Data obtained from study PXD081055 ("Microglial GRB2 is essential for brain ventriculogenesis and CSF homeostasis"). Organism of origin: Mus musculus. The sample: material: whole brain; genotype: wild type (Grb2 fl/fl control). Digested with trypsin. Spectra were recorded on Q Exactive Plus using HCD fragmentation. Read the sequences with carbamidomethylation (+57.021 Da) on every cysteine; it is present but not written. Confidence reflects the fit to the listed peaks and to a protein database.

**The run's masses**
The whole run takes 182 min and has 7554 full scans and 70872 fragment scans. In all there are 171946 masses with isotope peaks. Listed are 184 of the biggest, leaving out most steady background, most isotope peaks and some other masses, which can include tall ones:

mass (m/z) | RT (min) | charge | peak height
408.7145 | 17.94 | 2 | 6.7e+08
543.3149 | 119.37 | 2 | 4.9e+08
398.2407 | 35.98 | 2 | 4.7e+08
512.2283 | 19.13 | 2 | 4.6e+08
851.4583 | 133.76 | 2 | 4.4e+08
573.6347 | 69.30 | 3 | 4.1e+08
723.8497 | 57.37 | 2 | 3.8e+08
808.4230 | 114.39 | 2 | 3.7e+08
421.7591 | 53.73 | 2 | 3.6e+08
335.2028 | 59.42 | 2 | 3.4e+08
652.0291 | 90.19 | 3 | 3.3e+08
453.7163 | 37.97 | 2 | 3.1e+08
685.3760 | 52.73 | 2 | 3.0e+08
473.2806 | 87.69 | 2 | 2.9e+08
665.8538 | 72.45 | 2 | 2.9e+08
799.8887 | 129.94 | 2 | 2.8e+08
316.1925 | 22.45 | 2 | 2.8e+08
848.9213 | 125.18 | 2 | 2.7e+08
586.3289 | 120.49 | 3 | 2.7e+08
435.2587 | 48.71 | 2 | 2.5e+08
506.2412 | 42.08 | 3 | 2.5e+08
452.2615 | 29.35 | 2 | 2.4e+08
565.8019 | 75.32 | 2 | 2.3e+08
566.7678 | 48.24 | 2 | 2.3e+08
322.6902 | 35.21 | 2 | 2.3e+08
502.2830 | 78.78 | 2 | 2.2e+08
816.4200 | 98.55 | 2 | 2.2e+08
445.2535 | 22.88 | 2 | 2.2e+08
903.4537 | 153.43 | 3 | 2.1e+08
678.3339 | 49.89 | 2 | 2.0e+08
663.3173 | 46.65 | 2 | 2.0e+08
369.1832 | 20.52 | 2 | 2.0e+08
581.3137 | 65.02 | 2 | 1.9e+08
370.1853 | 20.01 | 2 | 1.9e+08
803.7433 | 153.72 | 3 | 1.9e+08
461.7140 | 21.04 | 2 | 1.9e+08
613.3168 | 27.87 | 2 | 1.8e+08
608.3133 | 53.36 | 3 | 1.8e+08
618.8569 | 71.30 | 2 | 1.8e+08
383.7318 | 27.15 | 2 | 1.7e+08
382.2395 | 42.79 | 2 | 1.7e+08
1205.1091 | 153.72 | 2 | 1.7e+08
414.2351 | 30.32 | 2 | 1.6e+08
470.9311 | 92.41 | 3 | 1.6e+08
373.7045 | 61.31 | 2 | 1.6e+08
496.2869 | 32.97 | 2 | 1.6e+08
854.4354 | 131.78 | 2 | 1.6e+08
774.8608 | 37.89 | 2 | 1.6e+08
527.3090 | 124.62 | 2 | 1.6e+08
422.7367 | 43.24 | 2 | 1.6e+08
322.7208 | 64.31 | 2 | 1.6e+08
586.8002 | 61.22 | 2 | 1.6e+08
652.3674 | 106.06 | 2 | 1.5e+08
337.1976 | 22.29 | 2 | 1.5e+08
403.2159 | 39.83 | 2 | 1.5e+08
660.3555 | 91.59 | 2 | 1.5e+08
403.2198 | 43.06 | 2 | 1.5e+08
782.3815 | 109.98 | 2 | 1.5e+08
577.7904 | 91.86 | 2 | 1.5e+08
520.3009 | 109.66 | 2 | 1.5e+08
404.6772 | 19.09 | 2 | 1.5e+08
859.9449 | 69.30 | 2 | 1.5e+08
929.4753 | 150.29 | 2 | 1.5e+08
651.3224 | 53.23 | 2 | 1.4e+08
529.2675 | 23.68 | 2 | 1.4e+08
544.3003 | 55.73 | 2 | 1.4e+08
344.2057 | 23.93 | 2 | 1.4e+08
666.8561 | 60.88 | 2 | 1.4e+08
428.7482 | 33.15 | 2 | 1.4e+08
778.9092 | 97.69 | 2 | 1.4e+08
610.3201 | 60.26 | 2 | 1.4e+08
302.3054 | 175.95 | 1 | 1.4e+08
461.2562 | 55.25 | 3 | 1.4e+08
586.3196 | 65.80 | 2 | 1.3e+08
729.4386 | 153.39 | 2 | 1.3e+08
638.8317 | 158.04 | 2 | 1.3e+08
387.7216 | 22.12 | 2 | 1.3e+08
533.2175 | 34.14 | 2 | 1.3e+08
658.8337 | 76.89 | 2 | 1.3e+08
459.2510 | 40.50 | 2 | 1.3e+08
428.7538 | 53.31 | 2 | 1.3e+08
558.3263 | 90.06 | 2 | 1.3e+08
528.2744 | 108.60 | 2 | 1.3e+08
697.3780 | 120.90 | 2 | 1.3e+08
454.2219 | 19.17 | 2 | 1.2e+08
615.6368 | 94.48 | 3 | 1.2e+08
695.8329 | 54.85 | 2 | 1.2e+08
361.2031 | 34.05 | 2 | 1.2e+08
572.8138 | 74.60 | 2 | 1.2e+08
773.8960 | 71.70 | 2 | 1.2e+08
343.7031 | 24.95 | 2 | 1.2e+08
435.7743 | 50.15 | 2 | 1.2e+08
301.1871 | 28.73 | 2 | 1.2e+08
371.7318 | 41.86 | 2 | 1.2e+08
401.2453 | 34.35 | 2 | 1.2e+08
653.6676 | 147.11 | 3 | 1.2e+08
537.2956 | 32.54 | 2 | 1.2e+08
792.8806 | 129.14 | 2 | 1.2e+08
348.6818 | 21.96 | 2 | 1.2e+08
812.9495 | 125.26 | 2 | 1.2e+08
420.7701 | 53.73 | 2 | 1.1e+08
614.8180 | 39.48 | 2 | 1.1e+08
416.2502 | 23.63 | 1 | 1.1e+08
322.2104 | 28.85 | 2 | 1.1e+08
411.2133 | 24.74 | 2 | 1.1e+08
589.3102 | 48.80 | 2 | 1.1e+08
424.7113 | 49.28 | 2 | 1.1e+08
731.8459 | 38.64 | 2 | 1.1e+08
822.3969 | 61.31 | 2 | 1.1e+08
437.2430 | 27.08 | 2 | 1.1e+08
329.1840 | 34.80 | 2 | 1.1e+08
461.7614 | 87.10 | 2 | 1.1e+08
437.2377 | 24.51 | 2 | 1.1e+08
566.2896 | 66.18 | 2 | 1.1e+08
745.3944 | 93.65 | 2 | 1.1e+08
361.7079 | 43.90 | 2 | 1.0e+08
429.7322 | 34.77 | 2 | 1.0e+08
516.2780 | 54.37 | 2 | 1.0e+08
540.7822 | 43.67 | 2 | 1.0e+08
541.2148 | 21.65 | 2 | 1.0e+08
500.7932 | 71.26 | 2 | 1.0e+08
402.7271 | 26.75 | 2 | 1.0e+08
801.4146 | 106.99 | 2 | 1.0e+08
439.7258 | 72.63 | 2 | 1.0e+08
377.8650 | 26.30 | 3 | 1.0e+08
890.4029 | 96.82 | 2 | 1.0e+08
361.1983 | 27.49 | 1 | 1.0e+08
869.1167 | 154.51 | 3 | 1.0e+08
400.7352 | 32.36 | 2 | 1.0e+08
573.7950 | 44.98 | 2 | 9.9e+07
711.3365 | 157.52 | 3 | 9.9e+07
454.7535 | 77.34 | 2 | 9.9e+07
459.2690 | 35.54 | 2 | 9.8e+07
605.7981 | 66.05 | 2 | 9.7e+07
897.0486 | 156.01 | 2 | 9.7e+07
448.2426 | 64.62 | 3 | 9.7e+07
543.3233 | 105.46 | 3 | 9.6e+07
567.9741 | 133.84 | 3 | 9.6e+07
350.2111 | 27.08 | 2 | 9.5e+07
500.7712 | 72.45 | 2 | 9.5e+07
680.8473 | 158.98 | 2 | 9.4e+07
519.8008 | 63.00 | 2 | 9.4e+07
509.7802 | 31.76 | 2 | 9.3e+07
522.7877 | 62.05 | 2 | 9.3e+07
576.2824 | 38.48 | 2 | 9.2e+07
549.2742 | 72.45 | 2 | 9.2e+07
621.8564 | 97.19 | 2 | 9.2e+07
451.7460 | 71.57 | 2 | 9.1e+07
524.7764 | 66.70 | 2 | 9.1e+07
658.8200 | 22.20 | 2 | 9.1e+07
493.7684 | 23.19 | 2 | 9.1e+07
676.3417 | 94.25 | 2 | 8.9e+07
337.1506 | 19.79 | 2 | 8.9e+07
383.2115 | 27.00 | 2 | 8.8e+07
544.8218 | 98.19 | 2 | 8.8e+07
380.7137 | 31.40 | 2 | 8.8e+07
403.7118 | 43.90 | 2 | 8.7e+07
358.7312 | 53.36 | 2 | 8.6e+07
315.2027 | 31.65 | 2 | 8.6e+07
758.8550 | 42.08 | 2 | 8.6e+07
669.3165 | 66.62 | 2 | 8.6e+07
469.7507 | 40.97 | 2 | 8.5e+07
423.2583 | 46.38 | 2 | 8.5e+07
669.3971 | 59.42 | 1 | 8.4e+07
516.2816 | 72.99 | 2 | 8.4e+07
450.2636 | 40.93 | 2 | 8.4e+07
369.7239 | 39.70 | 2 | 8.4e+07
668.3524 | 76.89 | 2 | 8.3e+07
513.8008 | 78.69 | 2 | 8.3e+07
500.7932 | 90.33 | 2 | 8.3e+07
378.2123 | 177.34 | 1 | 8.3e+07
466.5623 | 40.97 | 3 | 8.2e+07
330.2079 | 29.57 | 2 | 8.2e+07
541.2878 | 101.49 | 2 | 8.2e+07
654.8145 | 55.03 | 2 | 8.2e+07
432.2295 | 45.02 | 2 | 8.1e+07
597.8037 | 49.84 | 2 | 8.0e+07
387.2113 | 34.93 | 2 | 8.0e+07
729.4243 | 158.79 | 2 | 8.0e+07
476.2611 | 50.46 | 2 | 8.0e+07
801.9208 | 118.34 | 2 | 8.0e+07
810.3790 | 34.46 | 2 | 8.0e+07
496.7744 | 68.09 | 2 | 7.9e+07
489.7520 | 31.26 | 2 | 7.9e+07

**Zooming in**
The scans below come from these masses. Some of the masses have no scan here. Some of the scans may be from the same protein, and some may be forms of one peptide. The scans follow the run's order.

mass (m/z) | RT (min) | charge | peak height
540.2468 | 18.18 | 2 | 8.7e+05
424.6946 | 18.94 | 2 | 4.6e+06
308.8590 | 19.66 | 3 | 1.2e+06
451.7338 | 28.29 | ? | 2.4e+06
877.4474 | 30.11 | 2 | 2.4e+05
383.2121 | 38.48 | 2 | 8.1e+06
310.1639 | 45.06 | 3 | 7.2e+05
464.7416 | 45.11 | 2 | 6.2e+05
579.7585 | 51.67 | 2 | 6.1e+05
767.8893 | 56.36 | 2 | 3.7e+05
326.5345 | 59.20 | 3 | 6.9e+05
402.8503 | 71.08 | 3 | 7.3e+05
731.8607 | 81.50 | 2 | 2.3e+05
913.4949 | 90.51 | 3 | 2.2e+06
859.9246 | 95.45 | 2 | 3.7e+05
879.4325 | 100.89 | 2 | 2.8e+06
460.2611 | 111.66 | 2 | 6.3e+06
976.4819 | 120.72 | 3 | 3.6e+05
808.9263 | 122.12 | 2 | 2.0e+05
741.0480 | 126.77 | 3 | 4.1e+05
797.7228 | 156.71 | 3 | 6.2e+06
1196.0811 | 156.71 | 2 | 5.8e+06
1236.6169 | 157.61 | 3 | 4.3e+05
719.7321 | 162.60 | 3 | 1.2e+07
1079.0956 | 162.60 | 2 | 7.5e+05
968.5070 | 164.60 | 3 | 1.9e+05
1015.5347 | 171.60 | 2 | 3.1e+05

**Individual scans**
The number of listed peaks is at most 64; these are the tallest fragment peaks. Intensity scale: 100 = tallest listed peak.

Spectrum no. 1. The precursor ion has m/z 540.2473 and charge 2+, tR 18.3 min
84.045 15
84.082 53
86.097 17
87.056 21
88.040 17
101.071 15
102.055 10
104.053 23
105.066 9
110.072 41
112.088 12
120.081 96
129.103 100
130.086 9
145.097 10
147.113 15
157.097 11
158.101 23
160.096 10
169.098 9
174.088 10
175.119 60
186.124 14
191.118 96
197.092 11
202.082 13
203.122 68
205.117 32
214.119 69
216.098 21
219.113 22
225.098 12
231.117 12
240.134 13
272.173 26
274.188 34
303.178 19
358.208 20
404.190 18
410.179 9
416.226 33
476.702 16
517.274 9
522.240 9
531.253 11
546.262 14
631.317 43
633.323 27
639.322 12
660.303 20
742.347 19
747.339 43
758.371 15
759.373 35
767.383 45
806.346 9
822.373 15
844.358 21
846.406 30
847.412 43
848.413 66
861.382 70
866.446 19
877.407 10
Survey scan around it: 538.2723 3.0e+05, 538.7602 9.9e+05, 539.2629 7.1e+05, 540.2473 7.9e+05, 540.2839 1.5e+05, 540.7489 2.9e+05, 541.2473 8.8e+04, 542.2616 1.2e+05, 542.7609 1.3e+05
Best candidate: AFNSNNEQR
Conf.: 0.99
From: Brefeldin A-inhibited guanine nucleotide-exchange protein 1 (Arfgef1, G3X9K3)
Labelled peaks: 84.045 -> imm(E-H2O), 87.056 -> imm(N), 101.071 -> imm(Q), 102.055 -> imm(E), 112.088 -> imm(R-NH3), 120.081 -> imm(F), 175.119 -> y1, 191.118 -> a2, 219.113 -> b2, 303.178 -> y2, 546.262 -> y4, 660.303 -> y5, 747.339 -> y6, 844.358 -> y7-NH3, 861.382 -> y7

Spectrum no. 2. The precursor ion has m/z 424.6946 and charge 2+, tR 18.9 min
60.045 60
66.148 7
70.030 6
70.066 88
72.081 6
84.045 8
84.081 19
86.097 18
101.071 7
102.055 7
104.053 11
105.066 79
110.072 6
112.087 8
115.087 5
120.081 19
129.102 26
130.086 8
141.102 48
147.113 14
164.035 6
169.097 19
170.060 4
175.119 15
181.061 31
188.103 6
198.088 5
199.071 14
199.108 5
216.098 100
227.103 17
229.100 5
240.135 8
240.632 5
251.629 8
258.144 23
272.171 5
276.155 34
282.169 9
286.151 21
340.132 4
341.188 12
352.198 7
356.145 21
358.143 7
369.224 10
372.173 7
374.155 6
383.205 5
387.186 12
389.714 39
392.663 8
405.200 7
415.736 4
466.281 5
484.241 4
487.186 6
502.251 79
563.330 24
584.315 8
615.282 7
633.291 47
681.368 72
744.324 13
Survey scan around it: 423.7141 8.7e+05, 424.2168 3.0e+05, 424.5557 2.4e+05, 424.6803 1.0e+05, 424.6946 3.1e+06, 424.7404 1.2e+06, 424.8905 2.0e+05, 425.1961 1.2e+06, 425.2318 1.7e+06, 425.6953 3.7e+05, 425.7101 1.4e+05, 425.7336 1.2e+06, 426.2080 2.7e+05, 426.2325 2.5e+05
Best candidate: SQMPEEK
Conf.: 0.99
From: Plasma membrane calcium-transporting ATPase 2 (Atp2b2, Q9R0K7)
Labelled peaks: 60.045 -> a1, 70.066 -> imm(P), 84.045 -> imm(E-H2O), 84.081 -> imm(K-NH3), 101.071 -> imm(Q), 102.055 -> imm(E), 104.053 -> imm(M), 129.102 -> y1-H2O, 130.086 -> y1-NH3, 147.113 -> y1, 188.103 -> a2, 198.088 -> b2-H2O, 199.071 -> b2-NH3, 199.108 -> int. PE-CO, 216.098 -> b2, 227.103 -> int. PE, 229.100 -> int. MP, 251.629 -> y4^2+, 258.144 -> y2-H2O, 276.155 -> y2, 340.132 -> int. MPE-H2O, 356.145 -> int. PEE, 358.143 -> int. MPE, 372.173 -> y6-H2O^2+, 387.186 -> y3-H2O, 405.200 -> y3, 484.241 -> y4-H2O, 487.186 -> int. MPEE, 502.251 -> y4, 615.282 -> y5-H2O, 633.291 -> y5, 744.324 -> y6-NH3

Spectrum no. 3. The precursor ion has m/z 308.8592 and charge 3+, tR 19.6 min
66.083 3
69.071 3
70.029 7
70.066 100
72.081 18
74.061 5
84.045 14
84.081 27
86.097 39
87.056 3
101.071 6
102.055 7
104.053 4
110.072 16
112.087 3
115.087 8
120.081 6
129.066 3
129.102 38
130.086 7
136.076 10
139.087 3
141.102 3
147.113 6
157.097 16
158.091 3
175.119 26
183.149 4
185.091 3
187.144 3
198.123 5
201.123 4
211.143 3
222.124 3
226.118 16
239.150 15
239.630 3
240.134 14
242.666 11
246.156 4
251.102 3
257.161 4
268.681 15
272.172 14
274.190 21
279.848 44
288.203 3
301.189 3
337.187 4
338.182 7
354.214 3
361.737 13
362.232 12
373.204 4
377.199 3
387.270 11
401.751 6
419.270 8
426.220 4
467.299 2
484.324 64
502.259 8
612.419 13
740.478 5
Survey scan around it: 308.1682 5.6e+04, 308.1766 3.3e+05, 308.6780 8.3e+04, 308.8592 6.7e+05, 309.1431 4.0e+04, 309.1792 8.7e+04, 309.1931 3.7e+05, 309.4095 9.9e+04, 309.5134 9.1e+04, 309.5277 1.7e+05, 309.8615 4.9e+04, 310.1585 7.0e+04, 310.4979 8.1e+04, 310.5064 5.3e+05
Best candidate: SPQKPIVR
Conf.: 0.99
From: Serine/threonine-protein kinase B-raf (Braf, P28028)
Labelled peaks: 70.066 -> imm(P), 72.081 -> imm(V), 84.045 -> imm(Q-NH3), 84.081 -> imm(K-NH3), 86.097 -> imm(L/I), 101.071 -> imm(Q), 112.087 -> imm(R-NH3), 157.097 -> a2, 158.091 -> y1-NH3, 175.119 -> y1, 183.149 -> int. PI-CO, 185.091 -> b2, 198.123 -> int. PQ-CO, 211.143 -> int. PI, 226.118 -> int. PQ, 242.666 -> y4^2+, 257.161 -> y2-NH3, 274.190 -> y2, 279.848 -> y7^3+, 354.214 -> int. PQK, 362.232 -> y6-NH3^2+, 387.270 -> y3, 419.270 -> y7^2+, 467.299 -> y4-NH3, 484.324 -> y4, 612.419 -> y5, 740.478 -> y6

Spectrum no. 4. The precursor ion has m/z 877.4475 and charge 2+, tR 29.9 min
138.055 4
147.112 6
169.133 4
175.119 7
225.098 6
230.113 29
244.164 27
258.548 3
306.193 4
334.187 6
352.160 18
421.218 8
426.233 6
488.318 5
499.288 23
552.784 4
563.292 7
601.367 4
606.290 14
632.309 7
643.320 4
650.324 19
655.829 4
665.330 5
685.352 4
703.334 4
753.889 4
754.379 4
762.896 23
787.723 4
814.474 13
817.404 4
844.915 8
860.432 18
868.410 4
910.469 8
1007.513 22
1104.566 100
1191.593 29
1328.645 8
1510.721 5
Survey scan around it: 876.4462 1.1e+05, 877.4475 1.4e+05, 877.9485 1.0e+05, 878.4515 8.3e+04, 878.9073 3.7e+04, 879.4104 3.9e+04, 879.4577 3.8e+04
Best candidate: TQPVHSPPPQGEPSAPK
Conf.: 0.99
From: Neural cell adhesion molecule 1 (Ncam1, A0A0A6YY91)
Labelled peaks: 147.112 -> y1, 225.098 -> int. HS, 230.113 -> b2, 244.164 -> y2, 334.187 -> int. PVH, 421.218 -> int. PVHS, 426.233 -> b4, 499.288 -> y5, 552.784 -> y11^2+, 563.292 -> b5, 606.290 -> int. PPPQGE, 632.309 -> b6-H2O, 650.324 -> b6, 655.829 -> y13-H2O^2+, 685.352 -> y7, 753.889 -> y15-H2O^2+, 754.379 -> y15-NH3^2+, 762.896 -> y15^2+, 910.469 -> y9, 1007.513 -> y10, 1104.566 -> y11, 1191.593 -> y12, 1328.645 -> y13, 1510.721 -> b15

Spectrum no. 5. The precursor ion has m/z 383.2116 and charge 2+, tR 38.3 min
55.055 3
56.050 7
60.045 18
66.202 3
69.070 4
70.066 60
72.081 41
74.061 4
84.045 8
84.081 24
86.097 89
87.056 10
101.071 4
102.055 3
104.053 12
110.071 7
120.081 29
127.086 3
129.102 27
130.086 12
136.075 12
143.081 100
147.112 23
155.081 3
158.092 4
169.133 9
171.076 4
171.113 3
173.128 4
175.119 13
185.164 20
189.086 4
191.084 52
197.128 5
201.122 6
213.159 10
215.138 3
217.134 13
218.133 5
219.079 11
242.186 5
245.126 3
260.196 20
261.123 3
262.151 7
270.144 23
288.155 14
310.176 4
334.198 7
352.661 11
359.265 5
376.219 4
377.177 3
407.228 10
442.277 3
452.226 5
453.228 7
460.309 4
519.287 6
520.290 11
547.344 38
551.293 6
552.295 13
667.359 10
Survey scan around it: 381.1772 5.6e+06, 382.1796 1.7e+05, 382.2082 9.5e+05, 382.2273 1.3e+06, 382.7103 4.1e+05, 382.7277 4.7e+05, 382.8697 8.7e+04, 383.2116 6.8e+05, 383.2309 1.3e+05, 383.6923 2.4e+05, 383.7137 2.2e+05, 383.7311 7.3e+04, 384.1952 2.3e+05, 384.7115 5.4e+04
Best candidate: SMSTVIK
Conf.: 0.50
Alternative assignments: SMSTVLK - 0.50
The sequence fits with Ile and with Leu.
From: Plasma membrane calcium-transporting ATPase 2 (Atp2b2, Q9R0K7) (or a close relative)
Labelled peaks under the best match: 60.045 -> a1, 72.081 -> imm(V), 74.061 -> imm(T), 84.081 -> imm(K-NH3), 86.097 -> imm(L/I), 104.053 -> imm(M), 129.102 -> y1-H2O, 130.086 -> y1-NH3, 147.112 -> y1, 191.084 -> a2, 219.079 -> b2, 242.186 -> y2-H2O, 260.196 -> y2, 270.144 -> int. STV-H2O, 288.155 -> int. STV, 359.265 -> y3, 460.309 -> y4, 547.344 -> y5

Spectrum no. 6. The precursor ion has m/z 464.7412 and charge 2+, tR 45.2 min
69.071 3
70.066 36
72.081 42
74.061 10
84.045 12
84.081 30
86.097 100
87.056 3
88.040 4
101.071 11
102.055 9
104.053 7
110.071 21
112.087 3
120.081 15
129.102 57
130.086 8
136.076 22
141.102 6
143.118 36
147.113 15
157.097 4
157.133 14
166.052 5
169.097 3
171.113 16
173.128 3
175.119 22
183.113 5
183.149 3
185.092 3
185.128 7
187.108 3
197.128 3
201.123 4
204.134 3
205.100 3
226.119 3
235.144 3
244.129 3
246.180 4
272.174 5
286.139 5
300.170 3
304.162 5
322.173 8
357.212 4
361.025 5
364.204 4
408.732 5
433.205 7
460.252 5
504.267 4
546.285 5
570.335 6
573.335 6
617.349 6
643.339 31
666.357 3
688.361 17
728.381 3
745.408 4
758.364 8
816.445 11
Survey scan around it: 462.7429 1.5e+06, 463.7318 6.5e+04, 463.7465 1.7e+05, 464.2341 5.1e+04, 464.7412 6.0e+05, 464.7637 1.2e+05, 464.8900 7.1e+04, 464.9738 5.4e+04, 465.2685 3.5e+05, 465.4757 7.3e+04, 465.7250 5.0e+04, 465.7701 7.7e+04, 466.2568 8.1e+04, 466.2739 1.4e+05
Best candidate: AVDPLEER
Conf.: 0.99
From: 480-kDa ankyrinG (Ank3, W6PPR4)
Labelled peaks: 70.066 -> imm(P), 72.081 -> imm(V), 84.045 -> imm(E-H2O), 86.097 -> imm(L/I), 88.040 -> imm(D), 102.055 -> imm(E), 112.087 -> imm(R-NH3), 143.118 -> a2, 171.113 -> b2, 175.119 -> y1, 286.139 -> b3, 304.162 -> y2, 322.173 -> y5^2+, 433.205 -> y3, 546.285 -> y4, 643.339 -> y5, 758.364 -> y6
Another precursor seems to contribute: IAQLEEVK, 2+, precursor 465.27. Ions: 147.113 -> y1, 185.128 -> b2, 246.180 -> y2, 504.267 -> y4, 617.349 -> y5, 745.408 -> y6, 816.445 -> y7

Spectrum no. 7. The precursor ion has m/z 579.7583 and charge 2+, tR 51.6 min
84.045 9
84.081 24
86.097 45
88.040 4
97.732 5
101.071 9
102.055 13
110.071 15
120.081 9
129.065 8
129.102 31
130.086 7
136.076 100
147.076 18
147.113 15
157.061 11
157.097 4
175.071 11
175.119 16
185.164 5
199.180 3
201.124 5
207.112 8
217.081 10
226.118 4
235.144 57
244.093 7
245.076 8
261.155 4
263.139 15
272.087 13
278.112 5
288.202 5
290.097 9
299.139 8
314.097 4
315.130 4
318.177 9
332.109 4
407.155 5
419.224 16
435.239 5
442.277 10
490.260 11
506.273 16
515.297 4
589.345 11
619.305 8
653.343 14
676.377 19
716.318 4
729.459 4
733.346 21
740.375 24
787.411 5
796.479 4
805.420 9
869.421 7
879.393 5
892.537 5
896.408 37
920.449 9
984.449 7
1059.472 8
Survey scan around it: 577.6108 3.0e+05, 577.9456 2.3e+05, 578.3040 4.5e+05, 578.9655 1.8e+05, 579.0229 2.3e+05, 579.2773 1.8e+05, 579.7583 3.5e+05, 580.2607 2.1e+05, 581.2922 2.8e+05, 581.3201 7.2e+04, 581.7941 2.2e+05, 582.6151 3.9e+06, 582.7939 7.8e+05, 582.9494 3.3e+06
Best candidate: SSDESFAM[+15.9949]IR
Conf.: 0.99
From: Succinyl-CoA:3-ketoacid coenzyme A transferase 1, mitochondrial (Oxct1, Q9D0K2)
Labelled peaks: 84.045 -> imm(E-H2O), 86.097 -> imm(L/I), 88.040 -> imm(D), 102.055 -> imm(E), 120.081 -> imm(F), 147.076 -> a2, 157.061 -> b2-H2O, 175.071 -> b2, 175.119 -> y1, 272.087 -> b3-H2O, 288.202 -> y2, 290.097 -> b3, 314.097 -> int. SDE-H2O, 332.109 -> int. SDE, 435.239 -> y3, 442.277 -> y4-CH4SO, 506.273 -> y4, 589.345 -> y5-CH4SO, 653.343 -> y5, 676.377 -> y6-CH4SO, 740.375 -> y6, 805.420 -> y7-CH4SO, 869.421 -> y7, 920.449 -> y8-CH4SO, 984.449 -> y8

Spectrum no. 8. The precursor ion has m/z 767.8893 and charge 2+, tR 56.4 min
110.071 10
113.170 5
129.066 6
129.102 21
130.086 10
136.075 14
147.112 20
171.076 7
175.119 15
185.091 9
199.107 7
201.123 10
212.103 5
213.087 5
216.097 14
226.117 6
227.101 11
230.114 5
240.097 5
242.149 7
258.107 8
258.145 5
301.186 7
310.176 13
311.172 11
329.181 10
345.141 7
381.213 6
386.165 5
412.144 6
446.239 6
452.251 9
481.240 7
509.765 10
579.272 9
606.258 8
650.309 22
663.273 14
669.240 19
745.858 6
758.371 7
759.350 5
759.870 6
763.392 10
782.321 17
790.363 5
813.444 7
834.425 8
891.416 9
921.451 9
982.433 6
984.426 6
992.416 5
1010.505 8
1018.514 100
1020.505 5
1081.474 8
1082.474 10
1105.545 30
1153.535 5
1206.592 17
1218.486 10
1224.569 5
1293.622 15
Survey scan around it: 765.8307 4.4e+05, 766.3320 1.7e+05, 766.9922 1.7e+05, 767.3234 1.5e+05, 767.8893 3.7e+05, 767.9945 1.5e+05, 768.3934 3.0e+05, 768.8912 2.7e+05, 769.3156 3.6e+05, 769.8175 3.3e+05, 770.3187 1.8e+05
Best candidate: AGLSTSPSAIASTSER
Conf.: 0.99
From: HECT-type E3 ubiquitin transferase (Herc1, E9PZP8)
Labelled peaks: 129.066 -> b2, 175.119 -> y1, 185.091 -> int. SP, 201.123 -> int. LS, 242.149 -> b3, 258.145 -> int. GLS, 301.186 -> a4, 311.172 -> b4-H2O, 329.181 -> b4, 509.765 -> y10^2+, 579.272 -> y5, 650.309 -> y6, 763.392 -> y7, 834.425 -> y8, 1018.514 -> y10, 1105.545 -> y11, 1206.592 -> y12, 1293.622 -> y13

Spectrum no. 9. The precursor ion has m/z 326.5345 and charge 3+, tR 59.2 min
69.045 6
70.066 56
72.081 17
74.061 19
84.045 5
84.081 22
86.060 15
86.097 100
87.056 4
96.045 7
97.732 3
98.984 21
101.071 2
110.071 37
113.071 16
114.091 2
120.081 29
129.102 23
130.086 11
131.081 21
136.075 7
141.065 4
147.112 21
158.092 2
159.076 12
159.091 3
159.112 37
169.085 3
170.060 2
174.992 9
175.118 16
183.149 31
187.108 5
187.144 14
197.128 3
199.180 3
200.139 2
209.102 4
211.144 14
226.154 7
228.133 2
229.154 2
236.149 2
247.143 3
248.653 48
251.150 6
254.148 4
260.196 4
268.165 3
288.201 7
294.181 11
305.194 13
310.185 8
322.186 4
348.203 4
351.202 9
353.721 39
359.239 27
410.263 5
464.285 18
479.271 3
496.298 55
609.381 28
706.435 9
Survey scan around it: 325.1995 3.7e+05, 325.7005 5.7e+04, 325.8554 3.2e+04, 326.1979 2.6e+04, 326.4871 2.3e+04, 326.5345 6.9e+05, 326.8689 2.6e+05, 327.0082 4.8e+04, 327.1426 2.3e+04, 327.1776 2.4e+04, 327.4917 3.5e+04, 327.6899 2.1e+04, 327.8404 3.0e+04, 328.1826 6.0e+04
Best candidate: GTLPLHALR
Conf.: 0.99
From: Protein shisa-7 (Shisa7, Q8C3Q5)
Labelled peaks: 70.066 -> imm(P), 74.061 -> imm(T), 86.097 -> imm(L/I), 110.071 -> imm(H), 131.081 -> a2, 141.065 -> b2-H2O, 158.092 -> y1-NH3, 159.076 -> b2, 175.118 -> y1, 183.149 -> int. LP-CO, 209.102 -> int. HA, 211.144 -> int. LP, 236.149 -> y6^3+, 248.653 -> y4^2+, 251.150 -> int. LH, 254.148 -> b3-H2O, 288.201 -> y2, 305.194 -> y5^2+, 322.186 -> int. LHA, 348.203 -> int. PLH, 351.202 -> b4-H2O, 353.721 -> y6^2+, 359.239 -> y3, 410.263 -> y7^2+, 464.285 -> b5-H2O, 479.271 -> y4-NH3, 496.298 -> y4, 609.381 -> y5, 706.435 -> y6

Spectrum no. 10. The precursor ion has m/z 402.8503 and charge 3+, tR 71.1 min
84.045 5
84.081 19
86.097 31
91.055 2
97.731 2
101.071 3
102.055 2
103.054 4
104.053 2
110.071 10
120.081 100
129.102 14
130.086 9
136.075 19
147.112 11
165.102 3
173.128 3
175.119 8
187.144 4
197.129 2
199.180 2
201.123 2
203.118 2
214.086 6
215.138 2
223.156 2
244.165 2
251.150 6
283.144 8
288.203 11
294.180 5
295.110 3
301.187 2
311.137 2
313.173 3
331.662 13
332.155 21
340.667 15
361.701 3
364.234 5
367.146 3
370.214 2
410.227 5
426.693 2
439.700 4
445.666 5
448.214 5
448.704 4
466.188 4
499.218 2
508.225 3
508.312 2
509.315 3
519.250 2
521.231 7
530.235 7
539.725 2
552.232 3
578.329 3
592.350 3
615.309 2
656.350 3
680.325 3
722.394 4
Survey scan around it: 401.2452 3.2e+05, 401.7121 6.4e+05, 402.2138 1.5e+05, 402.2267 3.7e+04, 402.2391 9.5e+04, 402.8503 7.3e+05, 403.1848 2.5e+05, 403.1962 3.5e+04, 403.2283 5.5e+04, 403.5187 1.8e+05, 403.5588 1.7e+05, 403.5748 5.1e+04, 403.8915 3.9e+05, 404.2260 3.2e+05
Best candidate: FYTDPVEAVK with a calcium ion in place of two protons (+37.947 Da) (unlocalised)
Conf.: 0.35
From: Succinyl-CoA:3-ketoacid coenzyme A transferase 1, mitochondrial (Oxct1, Q9D0K2), if the peptide is right
Labelled peaks: 84.081 -> imm(K-NH3), 120.081 -> imm(F), 129.102 -> y1-H2O, 130.086 -> y1-NH3, 136.075 -> imm(Y), 147.112 -> y1, 197.129 -> int. PV, 283.144 -> a2, 311.137 -> b2, 331.662 -> y6-H2O^2+, 332.155 -> y6-NH3^2+, 340.667 -> y6^2+, 439.700 -> y8-H2O^2+, 448.704 -> y8^2+, 521.231 -> y9-H2O^2+, 530.235 -> y9^2+, 680.325 -> y6

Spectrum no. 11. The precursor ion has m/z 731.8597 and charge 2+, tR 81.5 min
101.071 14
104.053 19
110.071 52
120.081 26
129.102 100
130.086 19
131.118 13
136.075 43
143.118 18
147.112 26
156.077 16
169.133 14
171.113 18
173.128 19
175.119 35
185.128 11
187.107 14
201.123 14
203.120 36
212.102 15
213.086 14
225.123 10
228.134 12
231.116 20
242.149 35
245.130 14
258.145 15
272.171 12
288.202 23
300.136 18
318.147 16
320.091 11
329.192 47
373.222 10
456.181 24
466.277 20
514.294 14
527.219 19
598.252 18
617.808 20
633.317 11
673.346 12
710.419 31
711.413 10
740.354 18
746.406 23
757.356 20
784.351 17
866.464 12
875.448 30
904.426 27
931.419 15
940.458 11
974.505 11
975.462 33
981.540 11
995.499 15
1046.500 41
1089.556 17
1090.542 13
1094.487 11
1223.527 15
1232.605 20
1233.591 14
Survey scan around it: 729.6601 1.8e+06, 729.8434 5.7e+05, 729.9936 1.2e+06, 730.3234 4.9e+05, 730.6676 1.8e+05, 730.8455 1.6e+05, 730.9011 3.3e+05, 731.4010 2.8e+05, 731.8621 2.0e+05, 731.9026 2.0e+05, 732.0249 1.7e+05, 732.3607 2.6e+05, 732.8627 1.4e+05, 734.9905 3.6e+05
Best candidate: MVSVAAFNAAGDGPR
Conf.: 0.99
From: Protein sidekick-2 (Sdk2, Q6V4S5)
Labelled peaks: 104.053 -> imm(M), 120.081 -> imm(F), 175.119 -> y1, 203.120 -> a2, 231.116 -> b2, 242.149 -> int. VAA, 258.145 -> int. SVA, 272.171 -> y2, 300.136 -> b3-H2O, 318.147 -> b3, 329.192 -> y3, 757.356 -> y8, 904.426 -> y9, 975.462 -> y10, 1046.500 -> y11, 1232.605 -> y13

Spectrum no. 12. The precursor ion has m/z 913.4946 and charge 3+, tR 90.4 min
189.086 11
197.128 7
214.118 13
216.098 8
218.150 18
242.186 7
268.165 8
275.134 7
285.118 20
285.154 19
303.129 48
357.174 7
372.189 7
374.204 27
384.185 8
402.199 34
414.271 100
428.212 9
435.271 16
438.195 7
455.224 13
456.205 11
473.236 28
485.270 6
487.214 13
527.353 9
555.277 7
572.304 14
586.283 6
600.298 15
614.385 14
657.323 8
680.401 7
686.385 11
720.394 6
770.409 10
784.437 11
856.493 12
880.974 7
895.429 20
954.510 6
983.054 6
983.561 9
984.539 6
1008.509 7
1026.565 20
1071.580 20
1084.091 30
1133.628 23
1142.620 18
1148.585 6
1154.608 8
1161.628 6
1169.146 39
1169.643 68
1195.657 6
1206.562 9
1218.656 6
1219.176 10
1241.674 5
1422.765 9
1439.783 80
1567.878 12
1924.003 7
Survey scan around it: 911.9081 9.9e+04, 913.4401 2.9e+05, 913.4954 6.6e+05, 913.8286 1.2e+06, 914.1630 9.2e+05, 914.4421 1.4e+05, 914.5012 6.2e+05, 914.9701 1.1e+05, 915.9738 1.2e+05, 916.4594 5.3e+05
Best candidate: STNVAVDSGGGLLKPTVASQNQSLPVAK
Conf.: 0.99
From: a variant or close relative of Phosphatidylinositol-binding clathrin assembly protein (Picalm, Q7M6Y3)
Labelled peaks: 189.086 -> b2, 197.128 -> int. PV, 214.118 -> int. NV, 216.098 -> int. TN, 218.150 -> y2, 242.186 -> int. LK, 268.165 -> int. PVA, 275.134 -> a3, 285.118 -> b3-H2O, 285.154 -> int. NVA, 303.129 -> b3, 374.204 -> a4, 384.185 -> b4-H2O, 402.199 -> b4, 414.271 -> y4, 455.224 -> b5-H2O, 456.205 -> b5-NH3, 473.236 -> b5, 527.353 -> y5, 555.277 -> b6-NH3, 572.304 -> b6, 614.385 -> y6, 720.394 -> y14^2+, 784.437 -> y15^2+, 856.493 -> y8, 983.054 -> y20^2+, 983.561 -> y20^2+ isotope, 984.539 -> y9, 1026.565 -> y21^2+, 1071.580 -> y10, 1084.091 -> y22^2+, 1133.628 -> y23^2+, 1142.620 -> y11, 1154.608 -> b24-NH3^2+, 1169.146 -> y24^2+, 1169.643 -> y24^2+ isotope, 1218.656 -> y25^2+, 1241.674 -> y12, 1422.765 -> y14-NH3, 1439.783 -> y14, 1567.878 -> y15

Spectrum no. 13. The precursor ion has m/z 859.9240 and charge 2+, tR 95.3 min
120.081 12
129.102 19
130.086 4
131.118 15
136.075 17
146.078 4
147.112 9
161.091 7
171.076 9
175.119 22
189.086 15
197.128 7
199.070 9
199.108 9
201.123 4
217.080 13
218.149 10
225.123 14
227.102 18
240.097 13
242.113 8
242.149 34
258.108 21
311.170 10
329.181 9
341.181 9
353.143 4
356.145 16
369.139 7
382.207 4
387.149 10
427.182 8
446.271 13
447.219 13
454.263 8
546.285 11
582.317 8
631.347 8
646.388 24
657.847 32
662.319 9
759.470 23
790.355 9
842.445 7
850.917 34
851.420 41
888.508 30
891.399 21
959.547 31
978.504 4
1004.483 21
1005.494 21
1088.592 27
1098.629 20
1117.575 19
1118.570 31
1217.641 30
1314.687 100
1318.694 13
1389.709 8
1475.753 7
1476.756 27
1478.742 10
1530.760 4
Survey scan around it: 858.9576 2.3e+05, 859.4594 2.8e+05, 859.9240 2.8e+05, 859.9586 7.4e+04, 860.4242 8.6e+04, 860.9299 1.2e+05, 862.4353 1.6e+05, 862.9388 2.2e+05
Best candidate: STSEPEEAELSLSLAR
Conf.: 0.99
From: LysM and putative peptidoglycan-binding domain-containing protein 2 (Lysmd2, Q9D7V2)
Labelled peaks: 161.091 -> a2, 171.076 -> b2-H2O, 175.119 -> y1, 189.086 -> b2, 199.070 -> int. SE-H2O, 199.108 -> int. EP-CO, 201.123 -> int. LS, 217.080 -> int. SE, 227.102 -> int. EP, 258.108 -> b3-H2O, 356.145 -> int. EPE, 387.149 -> b4-H2O, 427.182 -> int. PEEA, 446.271 -> y4, 646.388 -> y6, 657.847 -> y12^2+, 759.470 -> y7, 850.917 -> precursor-H2O^2+, 851.420 -> precursor-H2O^2+ isotope, 888.508 -> y8, 959.547 -> y9, 1088.592 -> y10, 1217.641 -> y11, 1314.687 -> y12, 1530.760 -> y14

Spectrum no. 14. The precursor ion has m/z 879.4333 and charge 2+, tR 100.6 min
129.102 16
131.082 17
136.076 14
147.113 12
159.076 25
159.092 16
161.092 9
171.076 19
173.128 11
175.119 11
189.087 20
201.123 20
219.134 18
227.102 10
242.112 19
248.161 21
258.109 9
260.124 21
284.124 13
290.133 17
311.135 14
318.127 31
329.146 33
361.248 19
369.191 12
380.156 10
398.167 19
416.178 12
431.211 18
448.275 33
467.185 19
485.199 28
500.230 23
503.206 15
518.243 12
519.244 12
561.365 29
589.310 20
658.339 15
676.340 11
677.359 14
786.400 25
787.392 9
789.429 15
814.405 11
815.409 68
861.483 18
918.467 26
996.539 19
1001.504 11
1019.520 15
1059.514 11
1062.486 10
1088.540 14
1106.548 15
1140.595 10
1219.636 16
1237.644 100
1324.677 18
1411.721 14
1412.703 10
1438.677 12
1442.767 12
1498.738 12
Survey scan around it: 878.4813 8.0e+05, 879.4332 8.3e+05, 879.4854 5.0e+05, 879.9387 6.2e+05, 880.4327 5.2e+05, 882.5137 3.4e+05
Best candidate: SATSSSPGSPIHSLETSL
Conf.: 0.50
Alternative assignments: SATSSSPGSPLHSLETSL - 0.50
The sequence fits with Ile and with Leu.
From: Plasma membrane calcium-transporting ATPase 2 (Atp2b2, Q9R0K7) (or a close relative)
Labelled peaks under the best match: 131.082 -> a2, 159.076 -> b2, 201.123 -> y2-H2O, 219.134 -> y2, 242.112 -> b3-H2O, 260.124 -> b3, 329.146 -> b4-H2O, 416.178 -> b5-H2O, 431.211 -> y4-H2O, 503.206 -> b6-H2O, 589.310 -> int. PGSPIH, 677.359 -> int. PIHSLE, 786.400 -> y7, 996.539 -> y9, 1140.595 -> y11, 1219.636 -> y12-H2O, 1237.644 -> y12, 1324.677 -> y13, 1411.721 -> y14, 1438.677 -> b15, 1498.738 -> y15

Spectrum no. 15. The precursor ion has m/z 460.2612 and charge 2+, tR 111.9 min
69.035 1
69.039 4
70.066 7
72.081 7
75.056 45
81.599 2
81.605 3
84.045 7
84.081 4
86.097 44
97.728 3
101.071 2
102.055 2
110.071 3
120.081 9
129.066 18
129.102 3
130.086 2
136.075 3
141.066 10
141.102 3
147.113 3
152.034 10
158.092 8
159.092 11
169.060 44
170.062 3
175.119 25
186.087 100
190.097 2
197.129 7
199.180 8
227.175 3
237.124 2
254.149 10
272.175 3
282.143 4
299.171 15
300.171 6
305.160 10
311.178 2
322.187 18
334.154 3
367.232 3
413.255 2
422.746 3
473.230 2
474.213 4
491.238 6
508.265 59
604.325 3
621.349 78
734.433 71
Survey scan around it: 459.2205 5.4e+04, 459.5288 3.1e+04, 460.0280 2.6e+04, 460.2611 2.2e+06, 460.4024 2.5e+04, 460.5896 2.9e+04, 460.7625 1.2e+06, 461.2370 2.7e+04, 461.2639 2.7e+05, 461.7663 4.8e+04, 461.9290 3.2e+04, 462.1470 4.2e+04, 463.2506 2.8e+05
Best candidate: GQILWFR
Conf.: 0.99
From: Plasma membrane calcium-transporting ATPase 2 (Atp2b2, Q9R0K7) (or a close relative)
Labelled peaks: 84.045 -> imm(Q-NH3), 86.097 -> imm(L/I), 101.071 -> imm(Q), 120.081 -> imm(F), 158.092 -> a2, 159.092 -> imm(W), 169.060 -> b2-NH3, 170.062 -> b2-NH3 isotope, 175.119 -> y1, 186.087 -> b2, 199.180 -> int. IL-CO, 227.175 -> int. IL, 272.175 -> int. LW-CO, 282.143 -> b3-NH3, 299.171 -> b3, 300.171 -> int. LW, 305.160 -> y2-NH3, 311.178 -> y4^2+, 322.187 -> y2, 334.154 -> int. WF, 413.255 -> int. ILW, 491.238 -> y3-NH3, 508.265 -> y3, 604.325 -> y4-NH3, 621.349 -> y4, 734.433 -> y5

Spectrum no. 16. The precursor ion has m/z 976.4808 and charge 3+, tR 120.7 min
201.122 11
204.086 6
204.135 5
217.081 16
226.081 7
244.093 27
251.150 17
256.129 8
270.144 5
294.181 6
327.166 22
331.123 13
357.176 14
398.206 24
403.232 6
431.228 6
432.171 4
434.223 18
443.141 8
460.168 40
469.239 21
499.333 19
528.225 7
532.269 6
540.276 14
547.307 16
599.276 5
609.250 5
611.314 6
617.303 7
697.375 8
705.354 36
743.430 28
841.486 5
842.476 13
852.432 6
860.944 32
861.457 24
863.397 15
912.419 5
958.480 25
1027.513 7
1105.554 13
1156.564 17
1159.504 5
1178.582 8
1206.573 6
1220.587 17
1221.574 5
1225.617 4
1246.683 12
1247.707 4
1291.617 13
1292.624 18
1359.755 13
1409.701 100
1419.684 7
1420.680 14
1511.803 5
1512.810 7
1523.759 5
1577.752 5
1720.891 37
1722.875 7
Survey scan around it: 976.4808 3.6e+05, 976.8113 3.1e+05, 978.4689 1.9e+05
Best candidate: SENEIASFSLEPTLPGVESQHQITEGK
Conf.: 0.90
From: HECT-type E3 ubiquitin transferase (Herc1, E9PZP8)
Labelled peaks: 201.122 -> int. SL, 204.135 -> y2, 217.081 -> b2, 226.081 -> int. EN-H2O, 244.093 -> int. EN, 331.123 -> b3, 357.176 -> int. NEI, 398.206 -> y7-NH3^2+, 432.171 -> a4, 434.223 -> y4, 443.141 -> b4-NH3, 460.168 -> b4, 547.307 -> y5, 705.354 -> y13^2+, 852.432 -> y16-NH3^2+, 860.944 -> y16^2+, 1027.513 -> y9, 1156.564 -> y10, 1225.617 -> y23-H2O^2+, 1409.701 -> y13, 1420.680 -> y26^2+, 1720.891 -> y16

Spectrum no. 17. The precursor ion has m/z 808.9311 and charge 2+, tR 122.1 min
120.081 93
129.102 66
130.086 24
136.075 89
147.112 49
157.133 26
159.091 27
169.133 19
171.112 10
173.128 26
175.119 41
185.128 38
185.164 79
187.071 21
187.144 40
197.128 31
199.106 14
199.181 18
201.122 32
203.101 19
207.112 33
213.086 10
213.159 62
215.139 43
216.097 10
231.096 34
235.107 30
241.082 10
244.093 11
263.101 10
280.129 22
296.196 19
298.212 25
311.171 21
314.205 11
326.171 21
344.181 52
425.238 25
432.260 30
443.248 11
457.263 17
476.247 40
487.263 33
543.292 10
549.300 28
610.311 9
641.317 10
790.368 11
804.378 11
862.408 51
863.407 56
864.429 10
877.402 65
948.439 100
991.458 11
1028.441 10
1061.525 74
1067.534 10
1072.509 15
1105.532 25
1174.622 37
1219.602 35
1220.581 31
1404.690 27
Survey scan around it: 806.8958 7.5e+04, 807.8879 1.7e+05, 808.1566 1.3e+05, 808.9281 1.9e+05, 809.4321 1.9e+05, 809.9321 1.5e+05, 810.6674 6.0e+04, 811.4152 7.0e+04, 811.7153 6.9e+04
Best candidate: VLTELLASNDEWVK
Conf.: 0.99
From: 480-kDa ankyrinG (Ank3, W6PPR4)
Labelled peaks: 129.102 -> y1-H2O, 130.086 -> y1-NH3, 147.112 -> y1, 159.091 -> imm(W), 185.164 -> a2, 213.159 -> b2, 296.196 -> b3-H2O, 298.212 -> int. LLA, 314.205 -> b3, 326.171 -> int. LTE-H2O, 344.181 -> int. LTE, 425.238 -> b4-H2O, 432.260 -> y3, 443.248 -> b4, 457.263 -> int. LTEL, 543.292 -> y4-H2O, 790.368 -> y6, 877.402 -> y7, 948.439 -> y8, 1061.525 -> y9, 1404.690 -> y12

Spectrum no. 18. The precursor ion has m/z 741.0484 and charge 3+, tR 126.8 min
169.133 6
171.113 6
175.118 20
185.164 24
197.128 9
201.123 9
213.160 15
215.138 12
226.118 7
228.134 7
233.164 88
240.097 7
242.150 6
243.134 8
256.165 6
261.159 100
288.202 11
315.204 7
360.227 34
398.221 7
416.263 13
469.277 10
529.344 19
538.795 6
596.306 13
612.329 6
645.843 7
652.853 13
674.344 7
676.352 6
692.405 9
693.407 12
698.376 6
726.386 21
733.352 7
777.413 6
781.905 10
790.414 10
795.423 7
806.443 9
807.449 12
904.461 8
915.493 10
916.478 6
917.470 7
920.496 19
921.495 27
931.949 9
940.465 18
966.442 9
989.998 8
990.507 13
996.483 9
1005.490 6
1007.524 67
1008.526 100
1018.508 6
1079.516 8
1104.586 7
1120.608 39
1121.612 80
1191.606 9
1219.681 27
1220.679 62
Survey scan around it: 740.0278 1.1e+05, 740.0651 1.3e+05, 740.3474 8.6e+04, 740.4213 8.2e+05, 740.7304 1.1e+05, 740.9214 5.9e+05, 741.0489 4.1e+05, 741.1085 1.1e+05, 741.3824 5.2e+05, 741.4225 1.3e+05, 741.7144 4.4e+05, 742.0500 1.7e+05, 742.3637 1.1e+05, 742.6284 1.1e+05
Best candidate: no confident match

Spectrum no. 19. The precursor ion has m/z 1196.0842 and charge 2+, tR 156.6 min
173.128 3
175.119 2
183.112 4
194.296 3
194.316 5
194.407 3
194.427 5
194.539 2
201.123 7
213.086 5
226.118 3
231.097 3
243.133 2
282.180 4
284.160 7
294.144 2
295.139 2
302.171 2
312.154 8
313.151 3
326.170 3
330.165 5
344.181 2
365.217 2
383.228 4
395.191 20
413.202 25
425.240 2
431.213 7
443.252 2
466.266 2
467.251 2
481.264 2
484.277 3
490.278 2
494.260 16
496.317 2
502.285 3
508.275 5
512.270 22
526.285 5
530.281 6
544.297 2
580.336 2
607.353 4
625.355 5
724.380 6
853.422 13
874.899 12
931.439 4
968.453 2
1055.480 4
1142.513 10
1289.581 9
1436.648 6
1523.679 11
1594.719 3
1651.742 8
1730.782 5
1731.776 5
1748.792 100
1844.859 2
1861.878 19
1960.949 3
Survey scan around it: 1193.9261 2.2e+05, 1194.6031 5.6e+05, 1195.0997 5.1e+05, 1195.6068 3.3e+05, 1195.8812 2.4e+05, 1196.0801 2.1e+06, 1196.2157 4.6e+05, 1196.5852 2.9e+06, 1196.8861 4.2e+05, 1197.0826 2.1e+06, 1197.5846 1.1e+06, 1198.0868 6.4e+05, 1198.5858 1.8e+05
Best candidate: ETVTVLPGASFFSSDESFAMIR
Conf.: 0.99
From: Succinyl-CoA:3-ketoacid coenzyme A transferase 1, mitochondrial (Oxct1, Q9D0K2)
Labelled peaks: 173.128 -> int. TV-CO, 175.119 -> y1, 183.112 -> int. TV-H2O, 201.123 -> int. TV, 213.086 -> b2-H2O, 226.118 -> int. PGA, 231.097 -> b2, 302.171 -> a3, 312.154 -> b3-H2O, 313.151 -> int. PGAS, 330.165 -> b3, 413.202 -> b4-H2O, 431.213 -> b4, 490.278 -> y4, 502.285 -> a5, 512.270 -> b5-H2O, 530.281 -> b5, 625.355 -> b6-H2O, 724.380 -> y6, 853.422 -> y7, 874.899 -> y16^2+, 931.439 -> y17^2+, 968.453 -> y8, 1055.480 -> y9, 1142.513 -> y10, 1289.581 -> y11, 1436.648 -> y12, 1523.679 -> y13, 1594.719 -> y14, 1651.742 -> y15, 1730.782 -> y16-H2O, 1731.776 -> y16-NH3, 1748.792 -> y16, 1844.859 -> y17-NH3, 1861.878 -> y17, 1960.949 -> y18

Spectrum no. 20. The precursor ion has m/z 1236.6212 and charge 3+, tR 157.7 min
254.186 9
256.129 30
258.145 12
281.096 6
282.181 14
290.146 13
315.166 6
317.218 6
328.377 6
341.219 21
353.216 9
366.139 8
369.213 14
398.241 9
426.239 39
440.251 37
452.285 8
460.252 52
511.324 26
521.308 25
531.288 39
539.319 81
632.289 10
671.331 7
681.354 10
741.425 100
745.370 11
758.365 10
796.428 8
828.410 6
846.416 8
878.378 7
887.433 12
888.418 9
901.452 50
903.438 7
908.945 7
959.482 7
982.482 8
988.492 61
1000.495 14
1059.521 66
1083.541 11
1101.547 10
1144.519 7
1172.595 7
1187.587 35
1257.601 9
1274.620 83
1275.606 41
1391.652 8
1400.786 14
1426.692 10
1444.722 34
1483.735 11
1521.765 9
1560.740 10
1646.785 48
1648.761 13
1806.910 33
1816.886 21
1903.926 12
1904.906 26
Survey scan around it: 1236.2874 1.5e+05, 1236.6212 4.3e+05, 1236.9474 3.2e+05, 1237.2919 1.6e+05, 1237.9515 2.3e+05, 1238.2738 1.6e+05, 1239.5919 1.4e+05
Best candidate: AVSPAIPSAPLYEEITYSGISDGLSQASCPLAGLDR with an M+2 precursor
Conf.: 0.90
From: E3 ubiquitin-protein ligase MGRN1 (Mgrn1, Q9D074)
Labelled peaks: 256.129 -> int. SPA, 258.145 -> b3, 282.181 -> int. PAI, 290.146 -> y2, 369.213 -> int. SPAI, 398.241 -> a5, 426.239 -> b5, 452.285 -> int. PLAGL, 460.252 -> y4, 511.324 -> a6, 521.308 -> b6-H2O, 531.288 -> y5, 539.319 -> b6, 632.289 -> int. PLYEE, 741.425 -> y7, 901.452 -> y8, 908.945 -> y18^2+, 988.492 -> y9, 1059.521 -> y10, 1187.587 -> y11, 1257.601 -> y12-NH3, 1274.620 -> y12, 1444.722 -> y14, 1646.785 -> y16, 1816.886 -> y18, 1903.926 -> y19

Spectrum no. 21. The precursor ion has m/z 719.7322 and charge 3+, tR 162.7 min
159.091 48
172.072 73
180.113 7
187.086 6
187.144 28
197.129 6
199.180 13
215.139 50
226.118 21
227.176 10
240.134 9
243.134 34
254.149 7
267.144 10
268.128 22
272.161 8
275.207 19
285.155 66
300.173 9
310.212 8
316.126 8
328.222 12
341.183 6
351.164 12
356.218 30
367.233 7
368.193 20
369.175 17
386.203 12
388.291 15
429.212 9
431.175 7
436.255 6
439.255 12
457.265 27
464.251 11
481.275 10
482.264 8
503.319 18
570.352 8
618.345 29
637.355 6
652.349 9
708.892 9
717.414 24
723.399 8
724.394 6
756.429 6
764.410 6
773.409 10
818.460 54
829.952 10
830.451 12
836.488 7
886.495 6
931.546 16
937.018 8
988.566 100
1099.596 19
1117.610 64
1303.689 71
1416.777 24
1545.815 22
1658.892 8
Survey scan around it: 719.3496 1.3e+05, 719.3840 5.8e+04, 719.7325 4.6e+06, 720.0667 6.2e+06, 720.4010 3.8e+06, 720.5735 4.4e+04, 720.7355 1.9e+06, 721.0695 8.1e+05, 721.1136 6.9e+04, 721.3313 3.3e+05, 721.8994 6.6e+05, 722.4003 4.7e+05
Best candidate: NGLTLIELWEGLTVDDIKK
Conf.: 0.99
From: Succinyl-CoA:3-ketoacid coenzyme A transferase 1, mitochondrial (Oxct1, Q9D0K2)
Labelled peaks: 159.091 -> imm(W), 172.072 -> b2, 187.144 -> int. LT-CO, 197.129 -> int. LT-H2O, 199.180 -> int. LI-CO, 215.139 -> int. LT, 227.176 -> int. LI, 243.134 -> int. IE, 254.149 -> int. GLT-H2O, 267.144 -> b3-H2O, 268.128 -> b3-NH3, 272.161 -> int. GLT, 275.207 -> y2, 285.155 -> b3, 310.212 -> int. LTL-H2O, 316.126 -> int. WE, 328.222 -> int. LTL, 356.218 -> int. LIE, 368.193 -> b4-H2O, 369.175 -> b4-NH3, 386.203 -> b4, 388.291 -> y3, 429.212 -> int. ELW, 431.175 -> int. TVDD, 457.265 -> int. TLIE, 481.275 -> b5-H2O, 482.264 -> b5-NH3, 503.319 -> y4, 618.345 -> y5, 652.349 -> y11^2+, 708.892 -> y12^2+, 717.414 -> y6, 723.399 -> b7-H2O, 724.394 -> b7-NH3, 764.410 -> y13-H2O^2+, 773.409 -> y13^2+, 818.460 -> y7, 829.952 -> y14^2+, 830.451 -> y14^2+ isotope, 836.488 -> b8-H2O, 886.495 -> y15^2+, 931.546 -> y8, 937.018 -> y16^2+, 988.566 -> y9, 1099.596 -> y10-H2O, 1117.610 -> y10, 1303.689 -> y11, 1416.777 -> y12, 1545.815 -> y13, 1658.892 -> y14

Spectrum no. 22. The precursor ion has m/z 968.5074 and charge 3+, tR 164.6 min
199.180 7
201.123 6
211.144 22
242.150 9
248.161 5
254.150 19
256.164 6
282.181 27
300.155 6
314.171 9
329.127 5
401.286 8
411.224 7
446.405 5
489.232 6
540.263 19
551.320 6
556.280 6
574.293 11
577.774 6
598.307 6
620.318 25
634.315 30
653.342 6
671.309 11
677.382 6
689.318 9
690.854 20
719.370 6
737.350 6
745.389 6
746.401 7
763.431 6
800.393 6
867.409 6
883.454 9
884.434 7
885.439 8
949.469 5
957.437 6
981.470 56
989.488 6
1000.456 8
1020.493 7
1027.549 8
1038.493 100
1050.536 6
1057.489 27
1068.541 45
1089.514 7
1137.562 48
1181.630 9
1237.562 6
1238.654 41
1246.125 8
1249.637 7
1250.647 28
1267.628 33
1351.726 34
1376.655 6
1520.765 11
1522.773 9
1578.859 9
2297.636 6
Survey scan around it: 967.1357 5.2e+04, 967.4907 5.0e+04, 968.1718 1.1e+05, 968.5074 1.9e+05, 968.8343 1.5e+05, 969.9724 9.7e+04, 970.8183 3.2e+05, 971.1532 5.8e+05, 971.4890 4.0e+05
Best candidate: EALLM[+15.9949]DPVDGPILASLLVGPCALEYTK with an M+2 precursor
Conf.: 0.99
From: Small G protein signaling modulator 1 (Sgsm1, Q8BPQ7)
Labelled peaks: 201.123 -> int. SL, 211.144 -> int. PI, 248.161 -> y2, 254.150 -> int. VGP, 314.171 -> b3, 329.127 -> int. PCA, 411.224 -> y3, 540.263 -> y4, 556.280 -> b5-H2O, 574.293 -> b5, 671.309 -> b6-H2O, 689.318 -> b6, 885.439 -> b8, 981.470 -> y8, 1000.456 -> b9, 1020.493 -> y9-H2O, 1038.493 -> y9, 1057.489 -> b10, 1137.562 -> y10, 1250.647 -> y11, 1267.628 -> b12, 1520.765 -> b15-H2O

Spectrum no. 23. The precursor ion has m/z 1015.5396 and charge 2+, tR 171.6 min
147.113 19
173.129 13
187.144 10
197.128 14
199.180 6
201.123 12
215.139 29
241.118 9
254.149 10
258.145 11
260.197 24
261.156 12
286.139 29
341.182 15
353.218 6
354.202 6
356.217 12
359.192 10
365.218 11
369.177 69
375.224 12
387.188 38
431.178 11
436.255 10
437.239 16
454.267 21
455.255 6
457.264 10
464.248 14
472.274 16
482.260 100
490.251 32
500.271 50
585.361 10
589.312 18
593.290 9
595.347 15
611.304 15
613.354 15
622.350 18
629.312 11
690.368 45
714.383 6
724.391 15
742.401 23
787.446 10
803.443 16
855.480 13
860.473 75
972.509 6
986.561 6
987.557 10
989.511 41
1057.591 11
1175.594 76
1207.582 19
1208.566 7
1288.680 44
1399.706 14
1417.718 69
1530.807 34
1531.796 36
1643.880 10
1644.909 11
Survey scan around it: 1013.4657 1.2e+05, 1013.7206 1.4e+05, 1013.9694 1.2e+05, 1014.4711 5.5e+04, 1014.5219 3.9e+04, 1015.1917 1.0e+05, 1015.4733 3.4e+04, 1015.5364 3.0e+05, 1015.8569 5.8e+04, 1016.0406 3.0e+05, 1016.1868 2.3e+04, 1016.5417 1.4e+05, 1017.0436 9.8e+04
Best candidate: N[+0.9840]GLTLIELWEGLTVDDIK
Conf.: 0.99
From: Succinyl-CoA:3-ketoacid coenzyme A transferase 1, mitochondrial (Oxct1, Q9D0K2)
Labelled peaks: 147.113 -> y1, 173.129 -> int. TV-CO, 187.144 -> int. LT-CO, 197.128 -> int. LT-H2O, 201.123 -> int. TV, 215.139 -> int. LT, 258.145 -> a3, 260.197 -> y2, 286.139 -> b3, 356.217 -> int. LIE, 359.192 -> a4, 369.177 -> b4-H2O, 375.224 -> y3, 387.188 -> b4, 431.178 -> int. TVDD, 457.264 -> int. TLIE, 472.274 -> a5, 482.260 -> b5-H2O, 490.251 -> y4, 500.271 -> b5, 585.361 -> a6, 589.312 -> y5, 595.347 -> b6-H2O, 613.354 -> b6, 690.368 -> y6, 724.391 -> b7-H2O, 742.401 -> b7, 803.443 -> y7, 855.480 -> b8, 860.473 -> y8, 989.511 -> y9, 1175.594 -> y10, 1288.680 -> y11, 1399.706 -> y12-H2O, 1417.718 -> y12, 1530.807 -> y13, 1643.880 -> y14

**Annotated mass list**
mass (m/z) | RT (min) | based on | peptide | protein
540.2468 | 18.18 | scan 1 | AFNSNNEQR | Arfgef1
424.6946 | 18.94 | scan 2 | SQMPEEK | Atp2b2
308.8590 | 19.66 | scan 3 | SPQKPIVR | Braf
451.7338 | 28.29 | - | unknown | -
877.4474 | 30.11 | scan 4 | TQPVHSPPPQGEPSAPK | Ncam1
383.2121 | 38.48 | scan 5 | SMSTVIK (I or L uncertain) | Atp2b2 (or a close relative)
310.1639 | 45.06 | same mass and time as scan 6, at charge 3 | AVDPLEER | Ank3
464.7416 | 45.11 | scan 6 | AVDPLEER | Ank3
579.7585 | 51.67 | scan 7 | SSDESFAM[+15.9949]IR | Oxct1
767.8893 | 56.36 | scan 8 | AGLSTSPSAIASTSER | Herc1
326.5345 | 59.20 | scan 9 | GTLPLHALR | Shisa7
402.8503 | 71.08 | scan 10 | FYTDPVEAVK and a calcium ion in place of two protons (+37.947 Da), position not fixed by the fragments (only a guess) | Oxct1, if the peptide is right
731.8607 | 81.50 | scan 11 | MVSVAAFNAAGDGPR | Sdk2
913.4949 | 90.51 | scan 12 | STNVAVDSGGGLLKPTVASQNQSLPVAK | a variant or close relative of Picalm
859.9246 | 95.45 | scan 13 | STSEPEEAELSLSLAR | Lysmd2
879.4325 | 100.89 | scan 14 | SATSSSPGSPIHSLETSL (I or L uncertain) | Atp2b2 (or a close relative)
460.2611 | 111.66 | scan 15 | GQILWFR | Atp2b2 (or a close relative)
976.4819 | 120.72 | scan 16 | SENEIASFSLEPTLPGVESQHQITEGK | Herc1
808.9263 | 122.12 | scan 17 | VLTELLASNDEWVK | Ank3
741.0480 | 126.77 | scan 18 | unknown | -
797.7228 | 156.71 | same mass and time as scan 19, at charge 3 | ETVTVLPGASFFSSDESFAMIR | Oxct1
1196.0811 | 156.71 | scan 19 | ETVTVLPGASFFSSDESFAMIR | Oxct1
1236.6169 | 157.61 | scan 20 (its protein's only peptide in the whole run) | AVSPAIPSAPLYEEITYSGISDGLSQASCPLAGLDR with an M+2 precursor | Mgrn1 (rests on one peptide)
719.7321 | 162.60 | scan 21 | NGLTLIELWEGLTVDDIKK | Oxct1
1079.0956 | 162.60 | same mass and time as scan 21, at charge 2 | NGLTLIELWEGLTVDDIKK | Oxct1
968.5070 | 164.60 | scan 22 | EALLM[+15.9949]DPVDGPILASLLVGPCALEYTK with an M+2 precursor | Sgsm1
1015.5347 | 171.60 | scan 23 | N[+0.9840]GLTLIELWEGLTVDDIK | Oxct1

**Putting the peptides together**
- Scans 2, 5, 14 and 15: 4 peptides of Plasma membrane calcium-transporting ATPase 2 (Atp2b2, Q9R0K7). These scans cover residues 544-550, 563-569, 1081-1087 and 1181-1198 of its 1198 residues. 3 of the peptides could also come from a close relative.
- Scans 6 and 17: 2 peptides of 480-kDa ankyrinG (Ank3, W6PPR4). These scans cover residues 2624-2637 and 2761-2768 of its 4332 residues.
- Scans 7, 19, 21 and 23: 4 peptides of Succinyl-CoA:3-ketoacid coenzyme A transferase 1, mitochondrial (Oxct1, Q9D0K2). These scans cover residues 369-390 and 482-500 of its 520 residues. Scan 10 may belong here too.
- Scans 8 and 16: 2 peptides of HECT-type E3 ubiquitin transferase (Herc1, E9PZP8). These scans cover residues 2457-2483 and 3231-3246 of its 4859 residues.